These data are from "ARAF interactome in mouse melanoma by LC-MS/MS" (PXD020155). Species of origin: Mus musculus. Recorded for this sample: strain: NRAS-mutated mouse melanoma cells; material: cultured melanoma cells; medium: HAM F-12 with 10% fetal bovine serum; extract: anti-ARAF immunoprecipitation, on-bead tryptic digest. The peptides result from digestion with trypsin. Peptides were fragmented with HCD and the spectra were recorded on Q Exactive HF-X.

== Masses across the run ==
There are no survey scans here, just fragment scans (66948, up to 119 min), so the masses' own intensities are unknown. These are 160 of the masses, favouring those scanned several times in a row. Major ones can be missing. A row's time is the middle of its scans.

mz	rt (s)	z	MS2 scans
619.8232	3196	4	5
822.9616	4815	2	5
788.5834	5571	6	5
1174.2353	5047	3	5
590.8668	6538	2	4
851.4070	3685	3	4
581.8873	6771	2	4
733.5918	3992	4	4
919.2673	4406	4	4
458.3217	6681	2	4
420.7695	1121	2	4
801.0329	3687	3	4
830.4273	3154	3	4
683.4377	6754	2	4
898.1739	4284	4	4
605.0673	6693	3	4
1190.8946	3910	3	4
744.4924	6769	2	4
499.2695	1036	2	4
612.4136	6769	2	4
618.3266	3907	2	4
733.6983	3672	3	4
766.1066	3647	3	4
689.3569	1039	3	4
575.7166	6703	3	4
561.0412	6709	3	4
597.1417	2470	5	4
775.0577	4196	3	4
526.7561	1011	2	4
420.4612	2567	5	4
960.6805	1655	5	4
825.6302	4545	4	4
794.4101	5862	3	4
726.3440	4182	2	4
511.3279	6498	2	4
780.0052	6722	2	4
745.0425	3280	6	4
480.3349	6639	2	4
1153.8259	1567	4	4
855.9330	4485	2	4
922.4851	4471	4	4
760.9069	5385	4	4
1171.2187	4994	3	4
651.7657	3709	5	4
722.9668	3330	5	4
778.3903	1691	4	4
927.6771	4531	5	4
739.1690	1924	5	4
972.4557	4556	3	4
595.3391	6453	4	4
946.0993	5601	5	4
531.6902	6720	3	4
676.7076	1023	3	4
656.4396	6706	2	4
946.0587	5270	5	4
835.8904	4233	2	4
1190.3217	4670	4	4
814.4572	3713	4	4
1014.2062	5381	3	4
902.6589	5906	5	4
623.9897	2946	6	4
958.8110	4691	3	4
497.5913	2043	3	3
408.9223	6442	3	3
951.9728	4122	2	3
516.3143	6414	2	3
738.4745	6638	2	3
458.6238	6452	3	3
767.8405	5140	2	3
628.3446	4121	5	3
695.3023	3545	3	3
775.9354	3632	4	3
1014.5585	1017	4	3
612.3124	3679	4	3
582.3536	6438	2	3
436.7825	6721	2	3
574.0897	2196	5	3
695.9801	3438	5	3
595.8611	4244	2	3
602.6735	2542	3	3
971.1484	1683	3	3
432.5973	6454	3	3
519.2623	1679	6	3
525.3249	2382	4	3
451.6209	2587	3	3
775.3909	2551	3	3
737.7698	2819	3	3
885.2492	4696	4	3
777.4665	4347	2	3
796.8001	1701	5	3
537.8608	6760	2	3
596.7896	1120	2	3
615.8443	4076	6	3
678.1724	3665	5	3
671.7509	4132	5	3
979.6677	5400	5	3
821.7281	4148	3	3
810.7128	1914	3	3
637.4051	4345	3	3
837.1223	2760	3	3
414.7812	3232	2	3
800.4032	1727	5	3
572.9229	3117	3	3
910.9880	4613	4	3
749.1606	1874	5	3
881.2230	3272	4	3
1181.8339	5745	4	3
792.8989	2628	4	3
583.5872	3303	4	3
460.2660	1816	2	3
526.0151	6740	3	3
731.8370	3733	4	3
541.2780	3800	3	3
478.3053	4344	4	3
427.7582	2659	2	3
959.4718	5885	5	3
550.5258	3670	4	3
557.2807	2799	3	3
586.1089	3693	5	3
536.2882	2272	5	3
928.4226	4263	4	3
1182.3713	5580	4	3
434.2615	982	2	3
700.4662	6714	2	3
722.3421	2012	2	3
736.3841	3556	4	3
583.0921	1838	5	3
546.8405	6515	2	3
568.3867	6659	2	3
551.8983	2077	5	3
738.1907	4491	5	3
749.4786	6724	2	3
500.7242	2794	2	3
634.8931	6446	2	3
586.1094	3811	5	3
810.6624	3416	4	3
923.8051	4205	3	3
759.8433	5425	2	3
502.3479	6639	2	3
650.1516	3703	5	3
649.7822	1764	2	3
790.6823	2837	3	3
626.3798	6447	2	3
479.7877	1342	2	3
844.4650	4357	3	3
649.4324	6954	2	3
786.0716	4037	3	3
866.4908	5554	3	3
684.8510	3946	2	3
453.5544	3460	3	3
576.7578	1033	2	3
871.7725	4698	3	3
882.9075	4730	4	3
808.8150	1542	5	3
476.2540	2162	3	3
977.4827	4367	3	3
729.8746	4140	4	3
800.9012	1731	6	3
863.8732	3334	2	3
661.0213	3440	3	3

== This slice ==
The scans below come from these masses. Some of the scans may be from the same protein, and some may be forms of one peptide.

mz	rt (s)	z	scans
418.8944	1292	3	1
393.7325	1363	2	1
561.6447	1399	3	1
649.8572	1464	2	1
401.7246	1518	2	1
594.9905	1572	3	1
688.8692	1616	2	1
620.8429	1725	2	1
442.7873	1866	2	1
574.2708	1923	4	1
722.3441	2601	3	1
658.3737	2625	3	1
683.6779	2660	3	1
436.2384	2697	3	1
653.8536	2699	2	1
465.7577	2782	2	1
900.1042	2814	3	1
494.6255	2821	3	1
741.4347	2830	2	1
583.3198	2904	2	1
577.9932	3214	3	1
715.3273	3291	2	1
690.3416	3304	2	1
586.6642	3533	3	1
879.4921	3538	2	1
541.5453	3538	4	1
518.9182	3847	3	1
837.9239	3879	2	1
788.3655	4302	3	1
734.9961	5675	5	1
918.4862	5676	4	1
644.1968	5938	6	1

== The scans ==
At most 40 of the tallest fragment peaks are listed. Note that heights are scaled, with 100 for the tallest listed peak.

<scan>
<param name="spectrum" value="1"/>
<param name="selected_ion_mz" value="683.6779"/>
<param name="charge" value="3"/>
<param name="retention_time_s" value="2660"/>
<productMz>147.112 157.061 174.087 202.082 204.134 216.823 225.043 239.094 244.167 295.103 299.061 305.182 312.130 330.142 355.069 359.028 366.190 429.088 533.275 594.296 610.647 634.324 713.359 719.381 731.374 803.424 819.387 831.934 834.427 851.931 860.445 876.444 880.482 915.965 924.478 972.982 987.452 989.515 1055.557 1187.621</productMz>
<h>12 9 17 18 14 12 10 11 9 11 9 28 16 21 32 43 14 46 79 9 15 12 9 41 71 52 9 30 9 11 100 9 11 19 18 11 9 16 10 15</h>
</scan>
Plausible peptides:
1) NSQGGPAPREPNLPTPMTGK: high, 99%
Assigned peaks: 147.112 = y1, 204.134 = y2, 305.182 = y3, 533.275 = y5, 634.324 = y6, 731.374 = y7, 366.190 = y7(2+), 1055.557 = y10, 719.381 = y13(2+), 803.424 = y15(2+), 831.934 = y16(2+), 860.445 = y17(2+), 924.478 = y18(2+), 202.082 = b2, 330.142 = b3, 713.359 = y7-H2O, 851.931 = y17-NH3(2+), 915.965 = y18-NH3(2+), 312.130 = b3-H2O, 174.087 = a2, 594.296 = int. PREPN

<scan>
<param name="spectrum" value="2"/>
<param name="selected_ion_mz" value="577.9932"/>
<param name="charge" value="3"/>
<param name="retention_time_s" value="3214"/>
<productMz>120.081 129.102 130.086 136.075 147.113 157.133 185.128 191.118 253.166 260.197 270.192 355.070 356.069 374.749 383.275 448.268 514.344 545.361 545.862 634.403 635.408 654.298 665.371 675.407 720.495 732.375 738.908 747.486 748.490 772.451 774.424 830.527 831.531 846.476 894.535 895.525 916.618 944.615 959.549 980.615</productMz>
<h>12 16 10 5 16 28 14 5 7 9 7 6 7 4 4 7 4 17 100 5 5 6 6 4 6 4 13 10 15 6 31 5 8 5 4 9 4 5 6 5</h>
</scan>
Plausible peptides:
1) ALAFEQLLKEKEQGK: fairly high, 90%
Assigned peaks: 147.113 = y1, 846.476 = y7, 959.549 = y8, 665.371 = y11(2+), 738.908 = y12(2+), 774.424 = y13(2+), 185.128 = b2, 129.102 = y1-H2O, 130.086 = y1-NH3, 157.133 = a2, 120.081 = F immonium

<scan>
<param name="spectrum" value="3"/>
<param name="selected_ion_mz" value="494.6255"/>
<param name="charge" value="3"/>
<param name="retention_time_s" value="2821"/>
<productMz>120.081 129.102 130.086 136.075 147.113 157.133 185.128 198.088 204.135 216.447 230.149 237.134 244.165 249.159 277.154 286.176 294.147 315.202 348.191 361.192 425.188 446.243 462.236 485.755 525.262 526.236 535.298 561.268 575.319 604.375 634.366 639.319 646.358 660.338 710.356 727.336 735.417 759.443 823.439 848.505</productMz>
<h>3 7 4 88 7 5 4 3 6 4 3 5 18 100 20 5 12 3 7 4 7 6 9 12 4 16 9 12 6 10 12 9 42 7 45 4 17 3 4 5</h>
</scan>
Plausible peptides:
1) VHIGQVIMSIRTK: fairly high, 90%
Assigned peaks: 147.113 = y1, 604.375 = y5, 735.417 = y6, 848.505 = y7, 237.134 = b2, 535.298 = b5, 634.366 = b6, 129.102 = y1-H2O, 130.086 = y1-NH3, 230.149 = y2-H2O
Probable second peptide in the scan: YIAITMM(+15.99)K (2+, m/z 493.76): 277.154 = b2, 294.147 = y2, 348.191 = b3, 425.188 = y3, 526.236 = y4, 639.319 = y5, 710.356 = y6, 823.439 = y7

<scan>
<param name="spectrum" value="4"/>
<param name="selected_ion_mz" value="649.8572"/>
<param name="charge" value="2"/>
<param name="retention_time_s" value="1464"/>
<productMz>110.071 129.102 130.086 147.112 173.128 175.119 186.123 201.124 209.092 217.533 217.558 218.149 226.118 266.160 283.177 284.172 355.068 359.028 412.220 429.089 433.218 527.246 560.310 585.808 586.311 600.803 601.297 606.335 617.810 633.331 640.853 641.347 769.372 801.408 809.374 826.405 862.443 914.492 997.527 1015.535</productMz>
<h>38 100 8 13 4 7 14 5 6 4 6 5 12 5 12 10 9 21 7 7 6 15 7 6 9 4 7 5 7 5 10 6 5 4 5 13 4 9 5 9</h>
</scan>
Plausible peptides:
1) VTREDSLLTHK: high, 99%
Assigned peaks: 147.112 = y1, 284.172 = y2, 201.124 = b2, 601.297 = b5, 801.408 = b7, 914.492 = b8, 1015.535 = b9, 129.102 = y1-H2O, 130.086 = y1-NH3, 266.160 = y2-H2O, 997.527 = b9-H2O, 173.128 = a2, 640.853 = precursor-H2O(2+), 641.347 = precursor-NH3(2+), 110.071 = H immonium

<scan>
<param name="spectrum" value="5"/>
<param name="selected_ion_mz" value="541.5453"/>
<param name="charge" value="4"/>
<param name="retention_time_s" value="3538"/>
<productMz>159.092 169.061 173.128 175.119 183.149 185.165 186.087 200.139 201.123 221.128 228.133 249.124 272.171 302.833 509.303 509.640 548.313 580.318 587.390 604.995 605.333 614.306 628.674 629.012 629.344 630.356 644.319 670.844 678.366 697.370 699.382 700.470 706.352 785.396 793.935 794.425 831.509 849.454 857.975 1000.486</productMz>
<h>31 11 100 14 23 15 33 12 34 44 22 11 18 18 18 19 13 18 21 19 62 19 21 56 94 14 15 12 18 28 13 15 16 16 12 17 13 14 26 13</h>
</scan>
Plausible peptides:
1) TVTFQQERDQVMLALKQK: fairly high, 90%
Assigned peaks: 587.390 = y5, 700.470 = y6, 831.509 = y7, 793.935 = y13(2+), 857.975 = y14(2+), 201.123 = b2, 849.454 = y14-NH3(2+), 173.128 = a2

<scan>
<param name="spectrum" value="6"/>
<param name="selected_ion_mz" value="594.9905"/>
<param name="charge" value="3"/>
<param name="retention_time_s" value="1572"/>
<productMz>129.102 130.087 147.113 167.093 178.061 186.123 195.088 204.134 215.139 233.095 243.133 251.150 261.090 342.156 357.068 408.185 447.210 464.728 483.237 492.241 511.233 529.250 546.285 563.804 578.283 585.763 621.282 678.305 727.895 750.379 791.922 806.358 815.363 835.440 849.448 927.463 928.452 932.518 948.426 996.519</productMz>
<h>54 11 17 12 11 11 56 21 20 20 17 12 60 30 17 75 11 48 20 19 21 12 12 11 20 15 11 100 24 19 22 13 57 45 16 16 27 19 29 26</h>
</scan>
Plausible peptides:
1) ISQAVRQQQEQQLAR: low, 60%
2) anything else: low, 40%
Assigned peaks: 727.895 = y12(2+), 791.922 = y13(2+), 835.440 = y14(2+), 492.241 = y8-NH3(2+)
Probable second peptide in the scan: GHFVTQVAM(+15.99)GK (2+, m/z 595.80): 147.113 = y1, 195.088 = b2, 204.134 = y2, 342.156 = b3, 750.379 = y7, 849.448 = y8, 996.519 = y9

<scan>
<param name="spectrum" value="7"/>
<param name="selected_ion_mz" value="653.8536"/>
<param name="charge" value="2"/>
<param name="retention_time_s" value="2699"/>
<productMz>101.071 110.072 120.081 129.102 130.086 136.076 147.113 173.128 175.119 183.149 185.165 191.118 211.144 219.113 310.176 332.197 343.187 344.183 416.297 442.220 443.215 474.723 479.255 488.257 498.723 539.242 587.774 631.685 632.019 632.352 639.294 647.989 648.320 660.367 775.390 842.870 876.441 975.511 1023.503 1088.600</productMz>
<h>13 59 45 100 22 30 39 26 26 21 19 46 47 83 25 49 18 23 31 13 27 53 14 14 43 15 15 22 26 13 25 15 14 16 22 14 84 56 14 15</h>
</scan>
Plausible peptides:
1) AFIVTDEDIRK: high, 99%
Assigned peaks: 147.113 = y1, 416.297 = y3, 660.367 = y5, 775.390 = y6, 876.441 = y7, 975.511 = y8, 488.257 = y8(2+), 1088.600 = y9, 219.113 = b2, 332.197 = b3, 129.102 = y1-H2O, 130.086 = y1-NH3, 479.255 = y8-H2O(2+), 191.118 = a2, 120.081 = F immonium

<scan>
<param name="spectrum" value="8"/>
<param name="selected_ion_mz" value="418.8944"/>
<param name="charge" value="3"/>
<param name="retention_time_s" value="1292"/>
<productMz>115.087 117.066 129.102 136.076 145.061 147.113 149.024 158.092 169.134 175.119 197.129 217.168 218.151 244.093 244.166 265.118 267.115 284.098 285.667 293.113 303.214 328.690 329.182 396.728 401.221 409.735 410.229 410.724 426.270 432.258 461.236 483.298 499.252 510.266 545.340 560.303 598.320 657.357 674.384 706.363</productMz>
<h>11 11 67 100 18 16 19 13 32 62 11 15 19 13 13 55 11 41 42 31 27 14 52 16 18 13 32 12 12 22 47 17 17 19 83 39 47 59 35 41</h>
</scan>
Plausible peptides:
1) SGEKPVPVDQAK: high, 99%
Assigned peaks: 147.113 = y1, 218.151 = y2, 461.236 = y4, 560.303 = y5, 657.357 = y6, 329.182 = y6(2+), 145.061 = b2, 499.252 = b5, 598.320 = b6, 129.102 = y1-H2O, 510.266 = b10-H2O(2+), 117.066 = a2

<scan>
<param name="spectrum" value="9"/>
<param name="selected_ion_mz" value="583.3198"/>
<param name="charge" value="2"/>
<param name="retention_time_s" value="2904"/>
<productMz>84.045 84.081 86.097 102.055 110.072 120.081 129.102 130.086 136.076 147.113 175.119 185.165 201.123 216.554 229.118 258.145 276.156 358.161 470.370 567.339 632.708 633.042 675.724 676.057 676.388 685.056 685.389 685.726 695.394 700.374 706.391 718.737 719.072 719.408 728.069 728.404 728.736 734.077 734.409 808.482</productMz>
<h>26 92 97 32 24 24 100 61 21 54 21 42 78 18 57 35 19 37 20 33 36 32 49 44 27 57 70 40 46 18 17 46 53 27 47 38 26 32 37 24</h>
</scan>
Plausible peptides:
1) DLEIQALHAR: high, 99%
Assigned peaks: 175.119 = y1, 567.339 = y5, 695.394 = y6, 808.482 = y7, 229.118 = b2, 358.161 = b3, 201.123 = a2, 84.045 = E-H2O immonium, 86.097 = L/I immonium, 102.055 = E immonium, 110.072 = H immonium

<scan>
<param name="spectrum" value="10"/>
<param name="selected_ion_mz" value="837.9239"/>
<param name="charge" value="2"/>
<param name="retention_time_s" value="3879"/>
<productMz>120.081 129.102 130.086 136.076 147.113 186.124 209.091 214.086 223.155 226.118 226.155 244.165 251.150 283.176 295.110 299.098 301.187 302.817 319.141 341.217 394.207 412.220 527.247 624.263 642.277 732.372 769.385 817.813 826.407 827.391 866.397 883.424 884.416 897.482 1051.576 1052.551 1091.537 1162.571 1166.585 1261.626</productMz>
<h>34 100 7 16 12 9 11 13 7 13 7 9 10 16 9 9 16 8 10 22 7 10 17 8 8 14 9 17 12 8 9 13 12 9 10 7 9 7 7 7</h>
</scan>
Plausible peptides:
1) FM(+15.99)TLDPVSQDALPPK: fairly high, 90%
Assigned peaks: 147.113 = y1, 244.165 = y2, 341.217 = y3, 1051.576 = y10, 1166.585 = y11, 295.110 = b2, 624.263 = b5, 129.102 = y1-H2O, 130.086 = y1-NH3, 226.155 = y2-H2O, 412.220 = int. PVSQ, 527.247 = int. PVSQD, 120.081 = F immonium

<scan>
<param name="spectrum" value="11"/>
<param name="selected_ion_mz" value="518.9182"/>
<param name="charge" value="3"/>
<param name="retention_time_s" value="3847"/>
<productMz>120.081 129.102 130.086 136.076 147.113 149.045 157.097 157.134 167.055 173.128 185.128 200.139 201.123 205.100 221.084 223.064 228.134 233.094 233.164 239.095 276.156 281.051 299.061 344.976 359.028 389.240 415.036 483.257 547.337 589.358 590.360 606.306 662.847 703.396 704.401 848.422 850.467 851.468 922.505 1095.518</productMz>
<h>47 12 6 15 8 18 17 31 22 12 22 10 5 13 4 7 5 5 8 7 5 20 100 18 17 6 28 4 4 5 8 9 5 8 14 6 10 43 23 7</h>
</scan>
Plausible peptides:
1) TMNLGDFNDIMRK: fairly high, 90%
Assigned peaks: 147.113 = y1, 547.337 = y4, 1095.518 = y9, 233.094 = b2, 129.102 = y1-H2O, 130.086 = y1-NH3, 205.100 = a2, 120.081 = F immonium
Probable second peptide in the scan: LAFNSLLEK (2+, m/z 517.80): 185.128 = b2, 276.156 = y2, 389.240 = y3, 589.358 = y5, 703.396 = y6, 850.467 = y7

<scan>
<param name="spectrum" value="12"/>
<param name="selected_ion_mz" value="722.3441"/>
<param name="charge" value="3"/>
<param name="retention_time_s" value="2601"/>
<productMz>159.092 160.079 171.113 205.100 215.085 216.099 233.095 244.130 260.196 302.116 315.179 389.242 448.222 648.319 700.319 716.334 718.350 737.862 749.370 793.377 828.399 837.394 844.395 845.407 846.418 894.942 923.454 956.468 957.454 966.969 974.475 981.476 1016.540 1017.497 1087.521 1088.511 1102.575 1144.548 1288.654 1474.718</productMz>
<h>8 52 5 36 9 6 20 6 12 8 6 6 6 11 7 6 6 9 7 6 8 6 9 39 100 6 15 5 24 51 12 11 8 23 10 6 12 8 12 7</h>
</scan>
Plausible peptides:
1) MTSGVSQGEWKQPTGSDELK: high, 99%
Assigned peaks: 260.196 = y2, 389.242 = y3, 648.319 = y6, 749.370 = y7, 846.418 = y8, 974.475 = y9, 1102.575 = y10, 1288.654 = y11, 1474.718 = y13, 737.862 = y13(2+), 845.407 = y15(2+), 894.942 = y16(2+), 923.454 = y17(2+), 966.969 = y18(2+), 1017.497 = y19(2+), 233.095 = b2, 956.468 = y9-H2O, 957.454 = y9-NH3, 793.377 = y14-NH3(2+), 215.085 = b2-H2O, 302.116 = b3-H2O, 700.319 = b13-NH3(2+), 205.100 = a2, 716.334 = precursor-H2O(3+), 216.099 = int. SQ, 244.130 = int. SGV, 315.179 = int. WK, 159.092 = W immonium

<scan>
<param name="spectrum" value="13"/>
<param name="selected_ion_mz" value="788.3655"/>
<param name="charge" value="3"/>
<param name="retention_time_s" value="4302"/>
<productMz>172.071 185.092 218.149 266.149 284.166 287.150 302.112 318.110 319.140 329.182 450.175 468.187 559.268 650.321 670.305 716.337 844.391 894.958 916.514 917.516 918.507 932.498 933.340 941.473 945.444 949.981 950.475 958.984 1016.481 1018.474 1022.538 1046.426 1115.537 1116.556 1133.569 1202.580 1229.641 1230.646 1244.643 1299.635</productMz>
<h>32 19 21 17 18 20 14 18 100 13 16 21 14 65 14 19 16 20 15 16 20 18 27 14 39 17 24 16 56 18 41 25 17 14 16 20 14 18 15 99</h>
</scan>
Plausible peptides:
1) QWTSMMEGLPSVATQEATMHK: fairly high, 90%
Assigned peaks: 716.337 = y6, 844.391 = y7, 945.444 = y8, 1016.481 = y9, 1202.580 = y11, 1299.635 = y12, 650.321 = y12(2+), 287.150 = a2, 318.110 = int. MEG

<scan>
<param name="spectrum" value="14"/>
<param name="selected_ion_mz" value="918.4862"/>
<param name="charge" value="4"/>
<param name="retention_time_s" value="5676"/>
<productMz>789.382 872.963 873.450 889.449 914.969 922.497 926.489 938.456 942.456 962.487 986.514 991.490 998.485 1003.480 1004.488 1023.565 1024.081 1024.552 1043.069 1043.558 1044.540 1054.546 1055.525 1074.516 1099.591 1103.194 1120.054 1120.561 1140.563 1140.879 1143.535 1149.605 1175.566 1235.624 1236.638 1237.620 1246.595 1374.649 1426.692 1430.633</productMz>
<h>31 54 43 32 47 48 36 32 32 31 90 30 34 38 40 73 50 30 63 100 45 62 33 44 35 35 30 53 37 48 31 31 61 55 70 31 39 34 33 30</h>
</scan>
Plausible peptides:
1) KGNTPLWLAANGGHLDVVQLLVQATADVDAADNRK: fairly high, 90%
Assigned peaks: 789.382 = y7, 1003.480 = y9, 1074.516 = y10, 1175.566 = y11, 1246.595 = y12, 1374.649 = y13, 872.963 = b17(2+), 922.497 = b18(2+), 986.514 = b19(2+), 1043.069 = b20(2+), 1099.591 = b21(2+), 1149.605 = b11-NH3, 1004.488 = y9 13C

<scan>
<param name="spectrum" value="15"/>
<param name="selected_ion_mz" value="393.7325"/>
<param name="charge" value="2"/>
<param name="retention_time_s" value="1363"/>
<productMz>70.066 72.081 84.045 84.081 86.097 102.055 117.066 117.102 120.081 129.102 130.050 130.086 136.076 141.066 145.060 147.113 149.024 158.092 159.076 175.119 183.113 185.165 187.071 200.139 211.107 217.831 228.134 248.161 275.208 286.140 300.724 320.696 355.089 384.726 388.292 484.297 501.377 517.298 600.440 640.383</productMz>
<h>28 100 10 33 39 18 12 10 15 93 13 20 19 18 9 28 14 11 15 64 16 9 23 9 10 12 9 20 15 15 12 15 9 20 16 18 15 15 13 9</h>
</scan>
Plausible peptides:
1) (+42.01)-SGVRAVR: fairly high, 90%
Assigned peaks: 175.119 = y1, 130.050 = b1, 187.071 = b2, 286.140 = b3, 158.092 = y1-NH3, 484.297 = y4-NH3, 640.383 = y6-NH3, 320.696 = y6-NH3(2+), 102.055 = a1, 159.076 = a2, 384.726 = precursor-H2O(2+), 72.081 = V immonium

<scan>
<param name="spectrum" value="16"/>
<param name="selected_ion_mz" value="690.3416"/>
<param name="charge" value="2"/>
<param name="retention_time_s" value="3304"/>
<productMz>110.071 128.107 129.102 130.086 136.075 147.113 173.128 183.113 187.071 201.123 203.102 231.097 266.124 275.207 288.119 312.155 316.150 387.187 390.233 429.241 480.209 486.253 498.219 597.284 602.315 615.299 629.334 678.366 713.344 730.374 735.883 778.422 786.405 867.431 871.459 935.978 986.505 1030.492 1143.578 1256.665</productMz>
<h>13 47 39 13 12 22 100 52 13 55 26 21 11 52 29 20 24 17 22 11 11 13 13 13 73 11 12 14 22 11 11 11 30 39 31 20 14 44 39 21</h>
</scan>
Plausible peptides:
1) MENAGVNFVVSGR: low, 60%
2) anything else: low, 40%
Assigned peaks: 778.422 = y7
Probable second peptide in the scan: VTEGLTDVILYHQPDDKK (3+, m/z 691.03): 147.113 = y1, 201.123 = b2, 275.207 = y2, 387.187 = b4, 390.233 = y3, 602.315 = y5, 730.374 = y6, 867.431 = y7, 1030.492 = y8, 1143.578 = y9, 1256.665 = y10

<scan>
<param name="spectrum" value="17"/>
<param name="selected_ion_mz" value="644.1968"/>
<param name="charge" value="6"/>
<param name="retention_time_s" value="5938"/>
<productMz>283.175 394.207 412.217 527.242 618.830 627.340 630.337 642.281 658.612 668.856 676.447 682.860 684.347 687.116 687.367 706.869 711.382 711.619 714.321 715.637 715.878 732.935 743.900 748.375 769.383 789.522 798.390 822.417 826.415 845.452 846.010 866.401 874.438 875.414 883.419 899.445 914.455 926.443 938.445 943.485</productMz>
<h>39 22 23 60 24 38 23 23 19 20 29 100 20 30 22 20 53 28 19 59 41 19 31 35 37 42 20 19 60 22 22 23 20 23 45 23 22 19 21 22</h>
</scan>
Plausible peptides:
1) MQRLTLEHLNQMVGIEYILLHAQEPILFIIRK: fairly high, 90%
Assigned peaks: 676.447 = y5, 789.522 = y6, 732.935 = y12(2+), 846.010 = y14(2+), 630.337 = b5, 618.830 = b10(2+), 682.860 = b11(2+), 748.375 = b12(2+), 826.415 = b14(2+), 874.438 = b15-NH3(2+)

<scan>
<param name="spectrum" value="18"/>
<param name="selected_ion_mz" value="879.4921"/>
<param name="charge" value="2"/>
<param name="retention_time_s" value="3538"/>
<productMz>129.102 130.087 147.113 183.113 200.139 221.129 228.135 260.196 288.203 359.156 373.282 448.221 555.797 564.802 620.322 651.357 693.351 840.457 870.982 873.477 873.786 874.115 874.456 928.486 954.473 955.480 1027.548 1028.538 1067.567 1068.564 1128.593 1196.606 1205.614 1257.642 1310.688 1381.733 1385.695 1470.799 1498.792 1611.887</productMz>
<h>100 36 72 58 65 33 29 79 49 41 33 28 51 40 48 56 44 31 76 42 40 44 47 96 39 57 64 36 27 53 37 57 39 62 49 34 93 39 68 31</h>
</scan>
Plausible peptides:
1) RLQGLSASDVTEQIIK: fairly high, 90%
Assigned peaks: 147.113 = y1, 260.196 = y2, 373.282 = y3, 928.486 = b9, 1027.548 = b10, 1128.593 = b11, 564.802 = b11(2+), 1257.642 = b12, 1385.695 = b13, 693.351 = b13(2+), 1498.792 = b14, 1611.887 = b15, 129.102 = y1-H2O, 130.087 = y1-NH3, 1470.799 = y14-H2O, 555.797 = b11-H2O(2+), 620.322 = b12-H2O(2+), 870.982 = precursor-NH3(2+), 359.156 = int. TEQ

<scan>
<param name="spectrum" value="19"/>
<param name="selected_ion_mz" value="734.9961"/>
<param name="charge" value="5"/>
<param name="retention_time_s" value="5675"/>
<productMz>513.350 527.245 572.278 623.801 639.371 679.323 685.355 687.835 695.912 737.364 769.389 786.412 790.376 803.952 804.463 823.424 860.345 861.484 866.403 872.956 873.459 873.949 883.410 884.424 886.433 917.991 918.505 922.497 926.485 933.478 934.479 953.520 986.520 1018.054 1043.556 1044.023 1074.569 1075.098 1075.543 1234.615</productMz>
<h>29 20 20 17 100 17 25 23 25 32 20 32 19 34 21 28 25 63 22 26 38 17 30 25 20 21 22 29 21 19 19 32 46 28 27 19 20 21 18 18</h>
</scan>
Same neutral mass as scan 14, at another charge and at about the same time. The peaks in common include that scan's b17(2+), b18(2+) and b19(2+).
Plausible peptides:
1) KGNTPLWLAANGGHLDVVQLLVQATADVDAADNRK: low, 60%
2) anything else: low, 40%
Assigned peaks: 623.801 = y12(2+), 687.835 = y13(2+), 737.364 = y14(2+), 823.424 = b16(2+), 872.956 = b17(2+), 922.497 = b18(2+), 986.520 = b19(2+), 679.323 = y13-NH3(2+), 873.459 = b17(2+) 13C

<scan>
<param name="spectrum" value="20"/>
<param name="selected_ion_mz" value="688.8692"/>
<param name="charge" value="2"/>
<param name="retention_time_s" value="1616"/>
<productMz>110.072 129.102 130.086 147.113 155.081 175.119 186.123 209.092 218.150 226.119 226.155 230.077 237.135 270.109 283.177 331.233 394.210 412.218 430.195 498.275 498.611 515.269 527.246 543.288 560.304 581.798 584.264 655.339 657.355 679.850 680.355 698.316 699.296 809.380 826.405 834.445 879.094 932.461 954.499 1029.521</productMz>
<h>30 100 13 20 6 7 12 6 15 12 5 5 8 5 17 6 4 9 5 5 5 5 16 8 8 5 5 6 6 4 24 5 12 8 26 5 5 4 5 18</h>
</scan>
Plausible peptides:
1) RKEEPSSIFQR: low, 60%
2) anything else: low, 40%
Assigned peaks: 175.119 = y1, 834.445 = y7, 543.288 = b4, 679.850 = precursor-H2O(2+), 680.355 = precursor-NH3(2+)

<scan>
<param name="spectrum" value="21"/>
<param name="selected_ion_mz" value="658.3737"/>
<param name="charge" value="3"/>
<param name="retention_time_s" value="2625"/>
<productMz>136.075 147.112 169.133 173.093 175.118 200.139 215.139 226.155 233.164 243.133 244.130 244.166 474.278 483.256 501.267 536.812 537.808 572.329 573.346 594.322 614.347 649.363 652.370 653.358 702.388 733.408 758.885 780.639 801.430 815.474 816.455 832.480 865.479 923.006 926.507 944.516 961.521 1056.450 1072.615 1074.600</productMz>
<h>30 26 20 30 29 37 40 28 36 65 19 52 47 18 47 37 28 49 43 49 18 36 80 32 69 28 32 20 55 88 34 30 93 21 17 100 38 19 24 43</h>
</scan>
Plausible peptides:
1) LGRFPQVQAFVRSDKPK: fairly high, 90%
Assigned peaks: 147.112 = y1, 244.166 = y2, 474.278 = b4, 926.507 = b8, 801.430 = b14(2+), 865.479 = b15(2+), 226.155 = y2-H2O, 652.370 = precursor-H2O(3+)

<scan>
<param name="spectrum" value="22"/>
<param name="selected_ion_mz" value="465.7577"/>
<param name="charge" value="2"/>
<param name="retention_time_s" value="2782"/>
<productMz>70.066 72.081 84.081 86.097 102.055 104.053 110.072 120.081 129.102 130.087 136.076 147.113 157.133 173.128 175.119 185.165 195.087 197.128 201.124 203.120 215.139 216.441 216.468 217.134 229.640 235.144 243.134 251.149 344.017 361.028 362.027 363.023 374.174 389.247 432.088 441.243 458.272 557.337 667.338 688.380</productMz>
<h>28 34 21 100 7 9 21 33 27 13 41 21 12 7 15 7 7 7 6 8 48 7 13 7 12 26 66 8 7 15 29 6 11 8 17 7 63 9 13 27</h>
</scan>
Plausible peptides:
1) LEMVPVSR: fairly high, 95%
Assigned peaks: 175.119 = y1, 458.272 = y4, 229.640 = y4(2+), 557.337 = y5, 688.380 = y6, 243.134 = b2, 374.174 = b3, 441.243 = y4-NH3, 215.139 = a2, 197.128 = int. VP, 70.066 = P immonium, 72.081 = V immonium, 86.097 = L/I immonium, 102.055 = E immonium, 104.053 = M immonium

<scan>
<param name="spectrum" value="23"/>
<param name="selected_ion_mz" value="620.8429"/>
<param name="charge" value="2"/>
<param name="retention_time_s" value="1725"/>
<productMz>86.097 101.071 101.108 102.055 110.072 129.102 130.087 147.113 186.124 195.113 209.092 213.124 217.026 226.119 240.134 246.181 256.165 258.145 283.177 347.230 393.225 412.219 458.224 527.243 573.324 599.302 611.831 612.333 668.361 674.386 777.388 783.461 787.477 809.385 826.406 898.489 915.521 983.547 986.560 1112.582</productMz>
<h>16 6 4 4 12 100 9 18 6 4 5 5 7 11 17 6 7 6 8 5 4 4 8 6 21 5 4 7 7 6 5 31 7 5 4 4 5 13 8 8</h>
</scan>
Plausible peptides:
1) KEAEPLPETVK: high, 99%
Assigned peaks: 147.113 = y1, 246.181 = y2, 347.230 = y3, 573.324 = y5, 783.461 = y7, 983.547 = y9, 1112.582 = y10, 258.145 = b2, 458.224 = b4, 668.361 = b6, 129.102 = y1-H2O, 130.087 = y1-NH3, 240.134 = b2-H2O, 101.108 = a1, 611.831 = precursor-H2O(2+), 612.333 = precursor-NH3(2+), 86.097 = L/I immonium, 102.055 = E immonium
Probable second peptide in the scan: AAIAQLNGKEVK (2+, m/z 621.37): 256.165 = b3, 674.386 = y6, 915.521 = y8, 986.560 = y9

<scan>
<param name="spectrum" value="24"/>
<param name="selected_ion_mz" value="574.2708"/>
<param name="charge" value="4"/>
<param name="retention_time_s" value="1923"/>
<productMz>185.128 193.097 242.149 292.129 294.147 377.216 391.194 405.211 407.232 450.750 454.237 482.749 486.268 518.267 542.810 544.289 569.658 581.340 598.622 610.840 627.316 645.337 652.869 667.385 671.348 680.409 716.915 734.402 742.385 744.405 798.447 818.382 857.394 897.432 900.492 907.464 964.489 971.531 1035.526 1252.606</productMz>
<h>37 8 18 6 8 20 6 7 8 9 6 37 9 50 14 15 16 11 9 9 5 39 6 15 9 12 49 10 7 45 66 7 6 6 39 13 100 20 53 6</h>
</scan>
Plausible peptides: unidentified

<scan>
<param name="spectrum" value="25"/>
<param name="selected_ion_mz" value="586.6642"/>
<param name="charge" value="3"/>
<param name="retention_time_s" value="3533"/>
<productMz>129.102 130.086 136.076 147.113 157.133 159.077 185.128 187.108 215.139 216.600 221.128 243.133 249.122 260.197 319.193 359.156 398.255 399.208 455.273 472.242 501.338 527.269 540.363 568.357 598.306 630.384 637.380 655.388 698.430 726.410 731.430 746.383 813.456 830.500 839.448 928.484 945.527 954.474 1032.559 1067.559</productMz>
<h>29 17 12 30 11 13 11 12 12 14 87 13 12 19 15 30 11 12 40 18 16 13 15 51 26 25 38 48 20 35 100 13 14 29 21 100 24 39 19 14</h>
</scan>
Same neutral mass as scan 18, at another charge and at about the same time. The peaks in common include that scan's b9, y1 and y2.
Plausible peptides:
1) RLQGLSASDVTEQIIK: high, 99%
Assigned peaks: 147.113 = y1, 260.197 = y2, 501.338 = y4, 630.384 = y5, 731.430 = y6, 830.500 = y7, 945.527 = y8, 1032.559 = y9, 398.255 = b3, 455.273 = b4, 568.357 = b5, 655.388 = b6, 813.456 = b8, 928.484 = b9, 129.102 = y1-H2O, 130.086 = y1-NH3, 637.380 = b6-H2O, 319.193 = b6-H2O(2+), 540.363 = a5, 159.077 = int. SA, 359.156 = int. TEQ, 472.242 = int. TEQI
Probable second peptide in the scan: TFQALEIDLQAQHSR (3+, m/z 586.30): 249.122 = b2, 399.208 = y3, 527.269 = y4, 598.306 = y5, 839.448 = y7, 954.474 = y8, 1067.559 = y9

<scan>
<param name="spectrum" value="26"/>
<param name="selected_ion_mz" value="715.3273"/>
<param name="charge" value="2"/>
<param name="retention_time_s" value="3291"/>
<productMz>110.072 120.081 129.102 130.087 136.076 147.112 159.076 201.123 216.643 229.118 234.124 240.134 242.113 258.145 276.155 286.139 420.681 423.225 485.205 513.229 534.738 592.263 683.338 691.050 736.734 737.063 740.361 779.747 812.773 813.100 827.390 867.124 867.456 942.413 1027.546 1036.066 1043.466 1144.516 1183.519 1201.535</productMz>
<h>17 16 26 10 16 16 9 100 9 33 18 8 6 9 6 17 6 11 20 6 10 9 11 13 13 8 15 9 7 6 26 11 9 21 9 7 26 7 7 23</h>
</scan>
Plausible peptides:
1) DLGTTDSGPYFEK: high, 99%
Assigned peaks: 147.112 = y1, 276.155 = y2, 423.225 = y3, 683.338 = y5, 740.361 = y6, 827.390 = y7, 942.413 = y8, 1043.466 = y9, 1144.516 = y10, 1201.535 = y11, 229.118 = b2, 286.139 = b3, 129.102 = y1-H2O, 130.087 = y1-NH3, 513.229 = y9-H2O(2+), 1183.519 = y11-H2O, 592.263 = y11-H2O(2+), 201.123 = a2, 258.145 = a3, 159.076 = int. GT, 242.113 = int. SGP, 120.081 = F immonium, 136.076 = Y immonium

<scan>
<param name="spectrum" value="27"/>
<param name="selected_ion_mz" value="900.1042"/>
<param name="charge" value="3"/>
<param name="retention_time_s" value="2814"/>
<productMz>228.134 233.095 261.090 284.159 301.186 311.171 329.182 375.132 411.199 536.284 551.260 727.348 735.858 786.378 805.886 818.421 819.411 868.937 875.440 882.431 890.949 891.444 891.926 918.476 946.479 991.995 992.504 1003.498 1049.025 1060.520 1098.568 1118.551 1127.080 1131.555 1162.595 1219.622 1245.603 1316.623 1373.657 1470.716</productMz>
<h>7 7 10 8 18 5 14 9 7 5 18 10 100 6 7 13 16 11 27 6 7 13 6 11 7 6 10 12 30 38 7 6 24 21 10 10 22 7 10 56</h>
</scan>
Plausible peptides:
1) MENAGVNFVVSGREQAQIHNTDGPK: fairly high, 90%
Assigned peaks: 301.186 = y3, 819.411 = y15(2+), 868.937 = y16(2+), 918.476 = y17(2+), 991.995 = y18(2+), 1049.025 = y19(2+), 1098.568 = y20(2+), 1127.080 = y21(2+), 1162.595 = y22(2+), 1219.622 = y23(2+), 261.090 = b2, 375.132 = b3, 284.159 = y3-NH3, 1118.551 = y21-NH3(2+), 233.095 = a2, 228.134 = int. AGV, 992.504 = y18(2+) 13C

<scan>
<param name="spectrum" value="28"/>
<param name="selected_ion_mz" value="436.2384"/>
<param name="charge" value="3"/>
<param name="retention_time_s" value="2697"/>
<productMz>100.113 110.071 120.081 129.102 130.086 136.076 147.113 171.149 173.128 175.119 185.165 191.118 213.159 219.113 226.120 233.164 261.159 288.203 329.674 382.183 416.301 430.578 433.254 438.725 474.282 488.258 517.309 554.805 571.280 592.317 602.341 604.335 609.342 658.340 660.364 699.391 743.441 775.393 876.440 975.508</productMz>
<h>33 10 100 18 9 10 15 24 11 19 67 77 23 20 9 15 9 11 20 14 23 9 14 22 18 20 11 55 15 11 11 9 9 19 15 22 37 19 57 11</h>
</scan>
The same neutral mass as scan 7, in a different charge state and at about the same time. Shared peaks include scan 7's b2, y1, y3, y5, y6, y7, y8 and y8(2+).
Plausible peptides:
1) AFIVTDEDIRK: high, 99%
Assigned peaks: 147.113 = y1, 416.301 = y3, 660.364 = y5, 775.393 = y6, 876.440 = y7, 438.725 = y7(2+), 975.508 = y8, 488.258 = y8(2+), 219.113 = b2, 129.102 = y1-H2O, 130.086 = y1-NH3, 191.118 = a2, 185.165 = int. IV-CO, 213.159 = int. IV, 233.164 = int. FI-CO, 261.159 = int. FI, 120.081 = F immonium

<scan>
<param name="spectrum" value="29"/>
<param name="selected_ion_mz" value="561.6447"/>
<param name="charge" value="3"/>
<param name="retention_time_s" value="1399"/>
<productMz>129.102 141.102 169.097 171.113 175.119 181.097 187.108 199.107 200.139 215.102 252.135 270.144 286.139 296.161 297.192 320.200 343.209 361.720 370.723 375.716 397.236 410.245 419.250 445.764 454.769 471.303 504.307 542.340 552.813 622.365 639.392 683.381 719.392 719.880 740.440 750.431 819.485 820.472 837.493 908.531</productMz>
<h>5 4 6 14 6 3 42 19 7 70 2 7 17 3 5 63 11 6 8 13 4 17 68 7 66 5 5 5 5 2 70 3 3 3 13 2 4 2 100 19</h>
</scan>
Plausible peptides:
1) NIQQTVSTKGPPEKR: low, 60%
2) anything else: low, 40%
Assigned peaks: 175.119 = y1, 683.381 = y6, 397.236 = y7-H2O(2+), 719.392 = y13-H2O(2+), 719.880 = y13-NH3(2+), 200.139 = a2

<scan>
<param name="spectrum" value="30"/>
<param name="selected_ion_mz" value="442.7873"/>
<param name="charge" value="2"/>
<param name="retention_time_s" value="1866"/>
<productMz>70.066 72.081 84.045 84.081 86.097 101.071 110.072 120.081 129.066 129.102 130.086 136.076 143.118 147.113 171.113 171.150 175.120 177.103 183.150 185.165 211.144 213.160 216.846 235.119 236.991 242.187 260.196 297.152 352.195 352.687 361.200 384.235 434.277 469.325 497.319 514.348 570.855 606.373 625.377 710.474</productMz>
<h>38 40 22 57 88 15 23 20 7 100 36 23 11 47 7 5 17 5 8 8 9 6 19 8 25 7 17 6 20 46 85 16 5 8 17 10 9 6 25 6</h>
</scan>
Plausible peptides:
1) RLNIQLK: low, 60%
2) QVRIQLK: very low, 10%
3) anything else: very low, 30%
Assigned peaks (top candidate): 147.113 = y1, 260.196 = y2, 384.235 = b3, 497.319 = b4, 625.377 = b5, 129.102 = y1-H2O, 130.086 = y1-NH3, 242.187 = y2-H2O, 469.325 = a4, 434.277 = precursor-NH3(2+), 84.045 = Q-NH3 immonium, 84.081 = K-NH3 immonium, 86.097 = L/I immonium, 101.071 = Q immonium

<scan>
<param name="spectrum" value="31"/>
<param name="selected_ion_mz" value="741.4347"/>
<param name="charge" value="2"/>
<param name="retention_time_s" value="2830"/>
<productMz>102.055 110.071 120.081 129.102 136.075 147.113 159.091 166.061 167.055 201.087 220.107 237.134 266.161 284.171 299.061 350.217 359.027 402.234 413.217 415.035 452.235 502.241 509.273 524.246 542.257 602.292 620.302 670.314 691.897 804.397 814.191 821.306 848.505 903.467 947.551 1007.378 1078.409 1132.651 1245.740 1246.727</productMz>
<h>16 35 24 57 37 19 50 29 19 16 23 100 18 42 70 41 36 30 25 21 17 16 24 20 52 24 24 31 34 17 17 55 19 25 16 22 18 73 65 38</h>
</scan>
Same neutral mass as scan 3, at another charge and at about the same time. Recurring here: scan 3's b2, y1 and y7.
Plausible peptides:
1) VHIGQVIMSIRTK: fairly high, 90%
Assigned peaks: 147.113 = y1, 848.505 = y7, 1132.651 = y10, 1245.740 = y11, 691.897 = y12(2+), 237.134 = b2, 350.217 = b3, 129.102 = y1-H2O, 110.071 = H immonium

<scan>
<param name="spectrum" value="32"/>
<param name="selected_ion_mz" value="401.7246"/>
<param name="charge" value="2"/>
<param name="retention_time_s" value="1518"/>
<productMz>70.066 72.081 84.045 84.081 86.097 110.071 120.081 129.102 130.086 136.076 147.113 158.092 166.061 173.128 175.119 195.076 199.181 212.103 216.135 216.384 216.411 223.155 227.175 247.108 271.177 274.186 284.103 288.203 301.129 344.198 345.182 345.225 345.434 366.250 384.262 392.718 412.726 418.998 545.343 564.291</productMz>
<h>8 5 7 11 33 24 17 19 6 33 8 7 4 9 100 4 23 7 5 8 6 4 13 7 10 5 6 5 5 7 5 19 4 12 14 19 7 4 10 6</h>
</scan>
Plausible peptides:
1) QESIAVR: fairly high, 95%
Assigned peaks: 175.119 = y1, 274.186 = y2, 345.225 = y3, 545.343 = y5, 158.092 = y1-NH3, 392.718 = precursor-H2O(2+), 72.081 = V immonium, 84.045 = E-H2O immonium, 86.097 = L/I immonium

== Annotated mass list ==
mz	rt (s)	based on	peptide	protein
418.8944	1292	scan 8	SGEKPVPVDQAK	Med6
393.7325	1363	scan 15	(+42.01)-SGVRAVR	Med17
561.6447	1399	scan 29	NIQQTVSTKGPPEKR (uncertain)	Med6, if the peptide is right
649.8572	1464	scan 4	VTREDSLLTHK	Epb41l5
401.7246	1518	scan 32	QESIAVR	Aspscr1
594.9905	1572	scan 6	ISQAVRQQQEQQLAR (uncertain)	Tnrc6b, if the peptide is right
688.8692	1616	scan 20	RKEEPSSIFQR (uncertain)	Med6, if the peptide is right
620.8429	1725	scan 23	KEAEPLPETVK	Med6
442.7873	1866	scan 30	RLNIQLK (uncertain)	-
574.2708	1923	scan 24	no label	-
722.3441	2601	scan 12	MTSGVSQGEWKQPTGSDELK	Tnrc6b
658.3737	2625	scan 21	LGRFPQVQAFVRSDKPK	Selenof
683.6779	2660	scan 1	NSQGGPAPREPNLPTPMTGK	Tnrc6b
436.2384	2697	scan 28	AFIVTDEDIRK	Mbd2
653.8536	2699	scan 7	AFIVTDEDIRK	Mbd2
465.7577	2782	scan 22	LEMVPVSR	Aspscr1
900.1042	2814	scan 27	MENAGVNFVVSGREQAQIHNTDGPK	Tnrc6b
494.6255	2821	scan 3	VHIGQVIMSIRTK	Rpl10 (or a close relative)
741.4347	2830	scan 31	VHIGQVIMSIRTK	Rpl10 (or a close relative)
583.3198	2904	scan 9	DLEIQALHAR	Trip11
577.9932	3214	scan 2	ALAFEQLLKEKEQGK	Trip11
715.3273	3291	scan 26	DLGTTDSGPYFEK	Tnrc6b
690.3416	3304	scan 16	MENAGVNFVVSGR (uncertain)	Tnrc6b, if the peptide is right
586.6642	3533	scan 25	RLQGLSASDVTEQIIK	Mbd2
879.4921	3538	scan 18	RLQGLSASDVTEQIIK	Mbd2
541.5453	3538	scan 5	TVTFQQERDQVMLALKQK	Trip11
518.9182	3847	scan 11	TMNLGDFNDIMRK	Tnrc6b
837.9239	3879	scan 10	FM(+15.99)TLDPVSQDALPPK	Med17
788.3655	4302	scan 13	QWTSMMEGLPSVATQEATMHK	Tnrc6b
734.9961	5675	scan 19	KGNTPLWLAANGGHLDVVQLLVQATADVDAADNRK (uncertain)	Ankrd17, if the peptide is right
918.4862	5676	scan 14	KGNTPLWLAANGGHLDVVQLLVQATADVDAADNRK	Ankrd17
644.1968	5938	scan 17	MQRLTLEHLNQMVGIEYILLHAQEPILFIIRK	Med6

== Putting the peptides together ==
- Scans 1, 11, 12, 13, 26 and 27: 6 peptides of Trinucleotide repeat-containing gene 6B protein (Tnrc6b, Q8BKI2). These scans cover residues 387-411, 539-558, 947-966, 1131-1143, 1155-1167 and 1375-1395 of its 1810 residues. Scans 6 and 16 may belong here too.
- Scans 2, 5 and 9: 3 peptides of Thyroid hormone receptor interactor 11 (Trip11, B2RY51). These scans cover residues 1062-1071, 1504-1518 and 1536-1553 of its 1976 residues.
- Scans 7, 18, 25 and 28: 2 peptides of Methyl-CpG-binding domain protein 2 (Mbd2, Q9Z2E1). These scans cover residues 289-304 and 364-374 of its 414 residues.
- Scans 8, 17 and 23: 3 peptides of Mediator of RNA polymerase II transcription subunit 6 (Med6, Q921D4). These scans cover residues 52-83 and 197-219 of its 246 residues. Scans 20 and 29 may belong here too.
- Scans 10 and 15: 2 peptides of Mediator of RNA polymerase II transcription subunit 17 (Med17, Q8VCD5). These scans cover residues 2-8 and 122-136 of its 649 residues.
- Scans 22 and 32: 2 peptides of Tether containing UBX domain for GLUT4 (Aspscr1, Q8VBT9). These scans cover residues 76-83 and 181-187 of its 550 residues.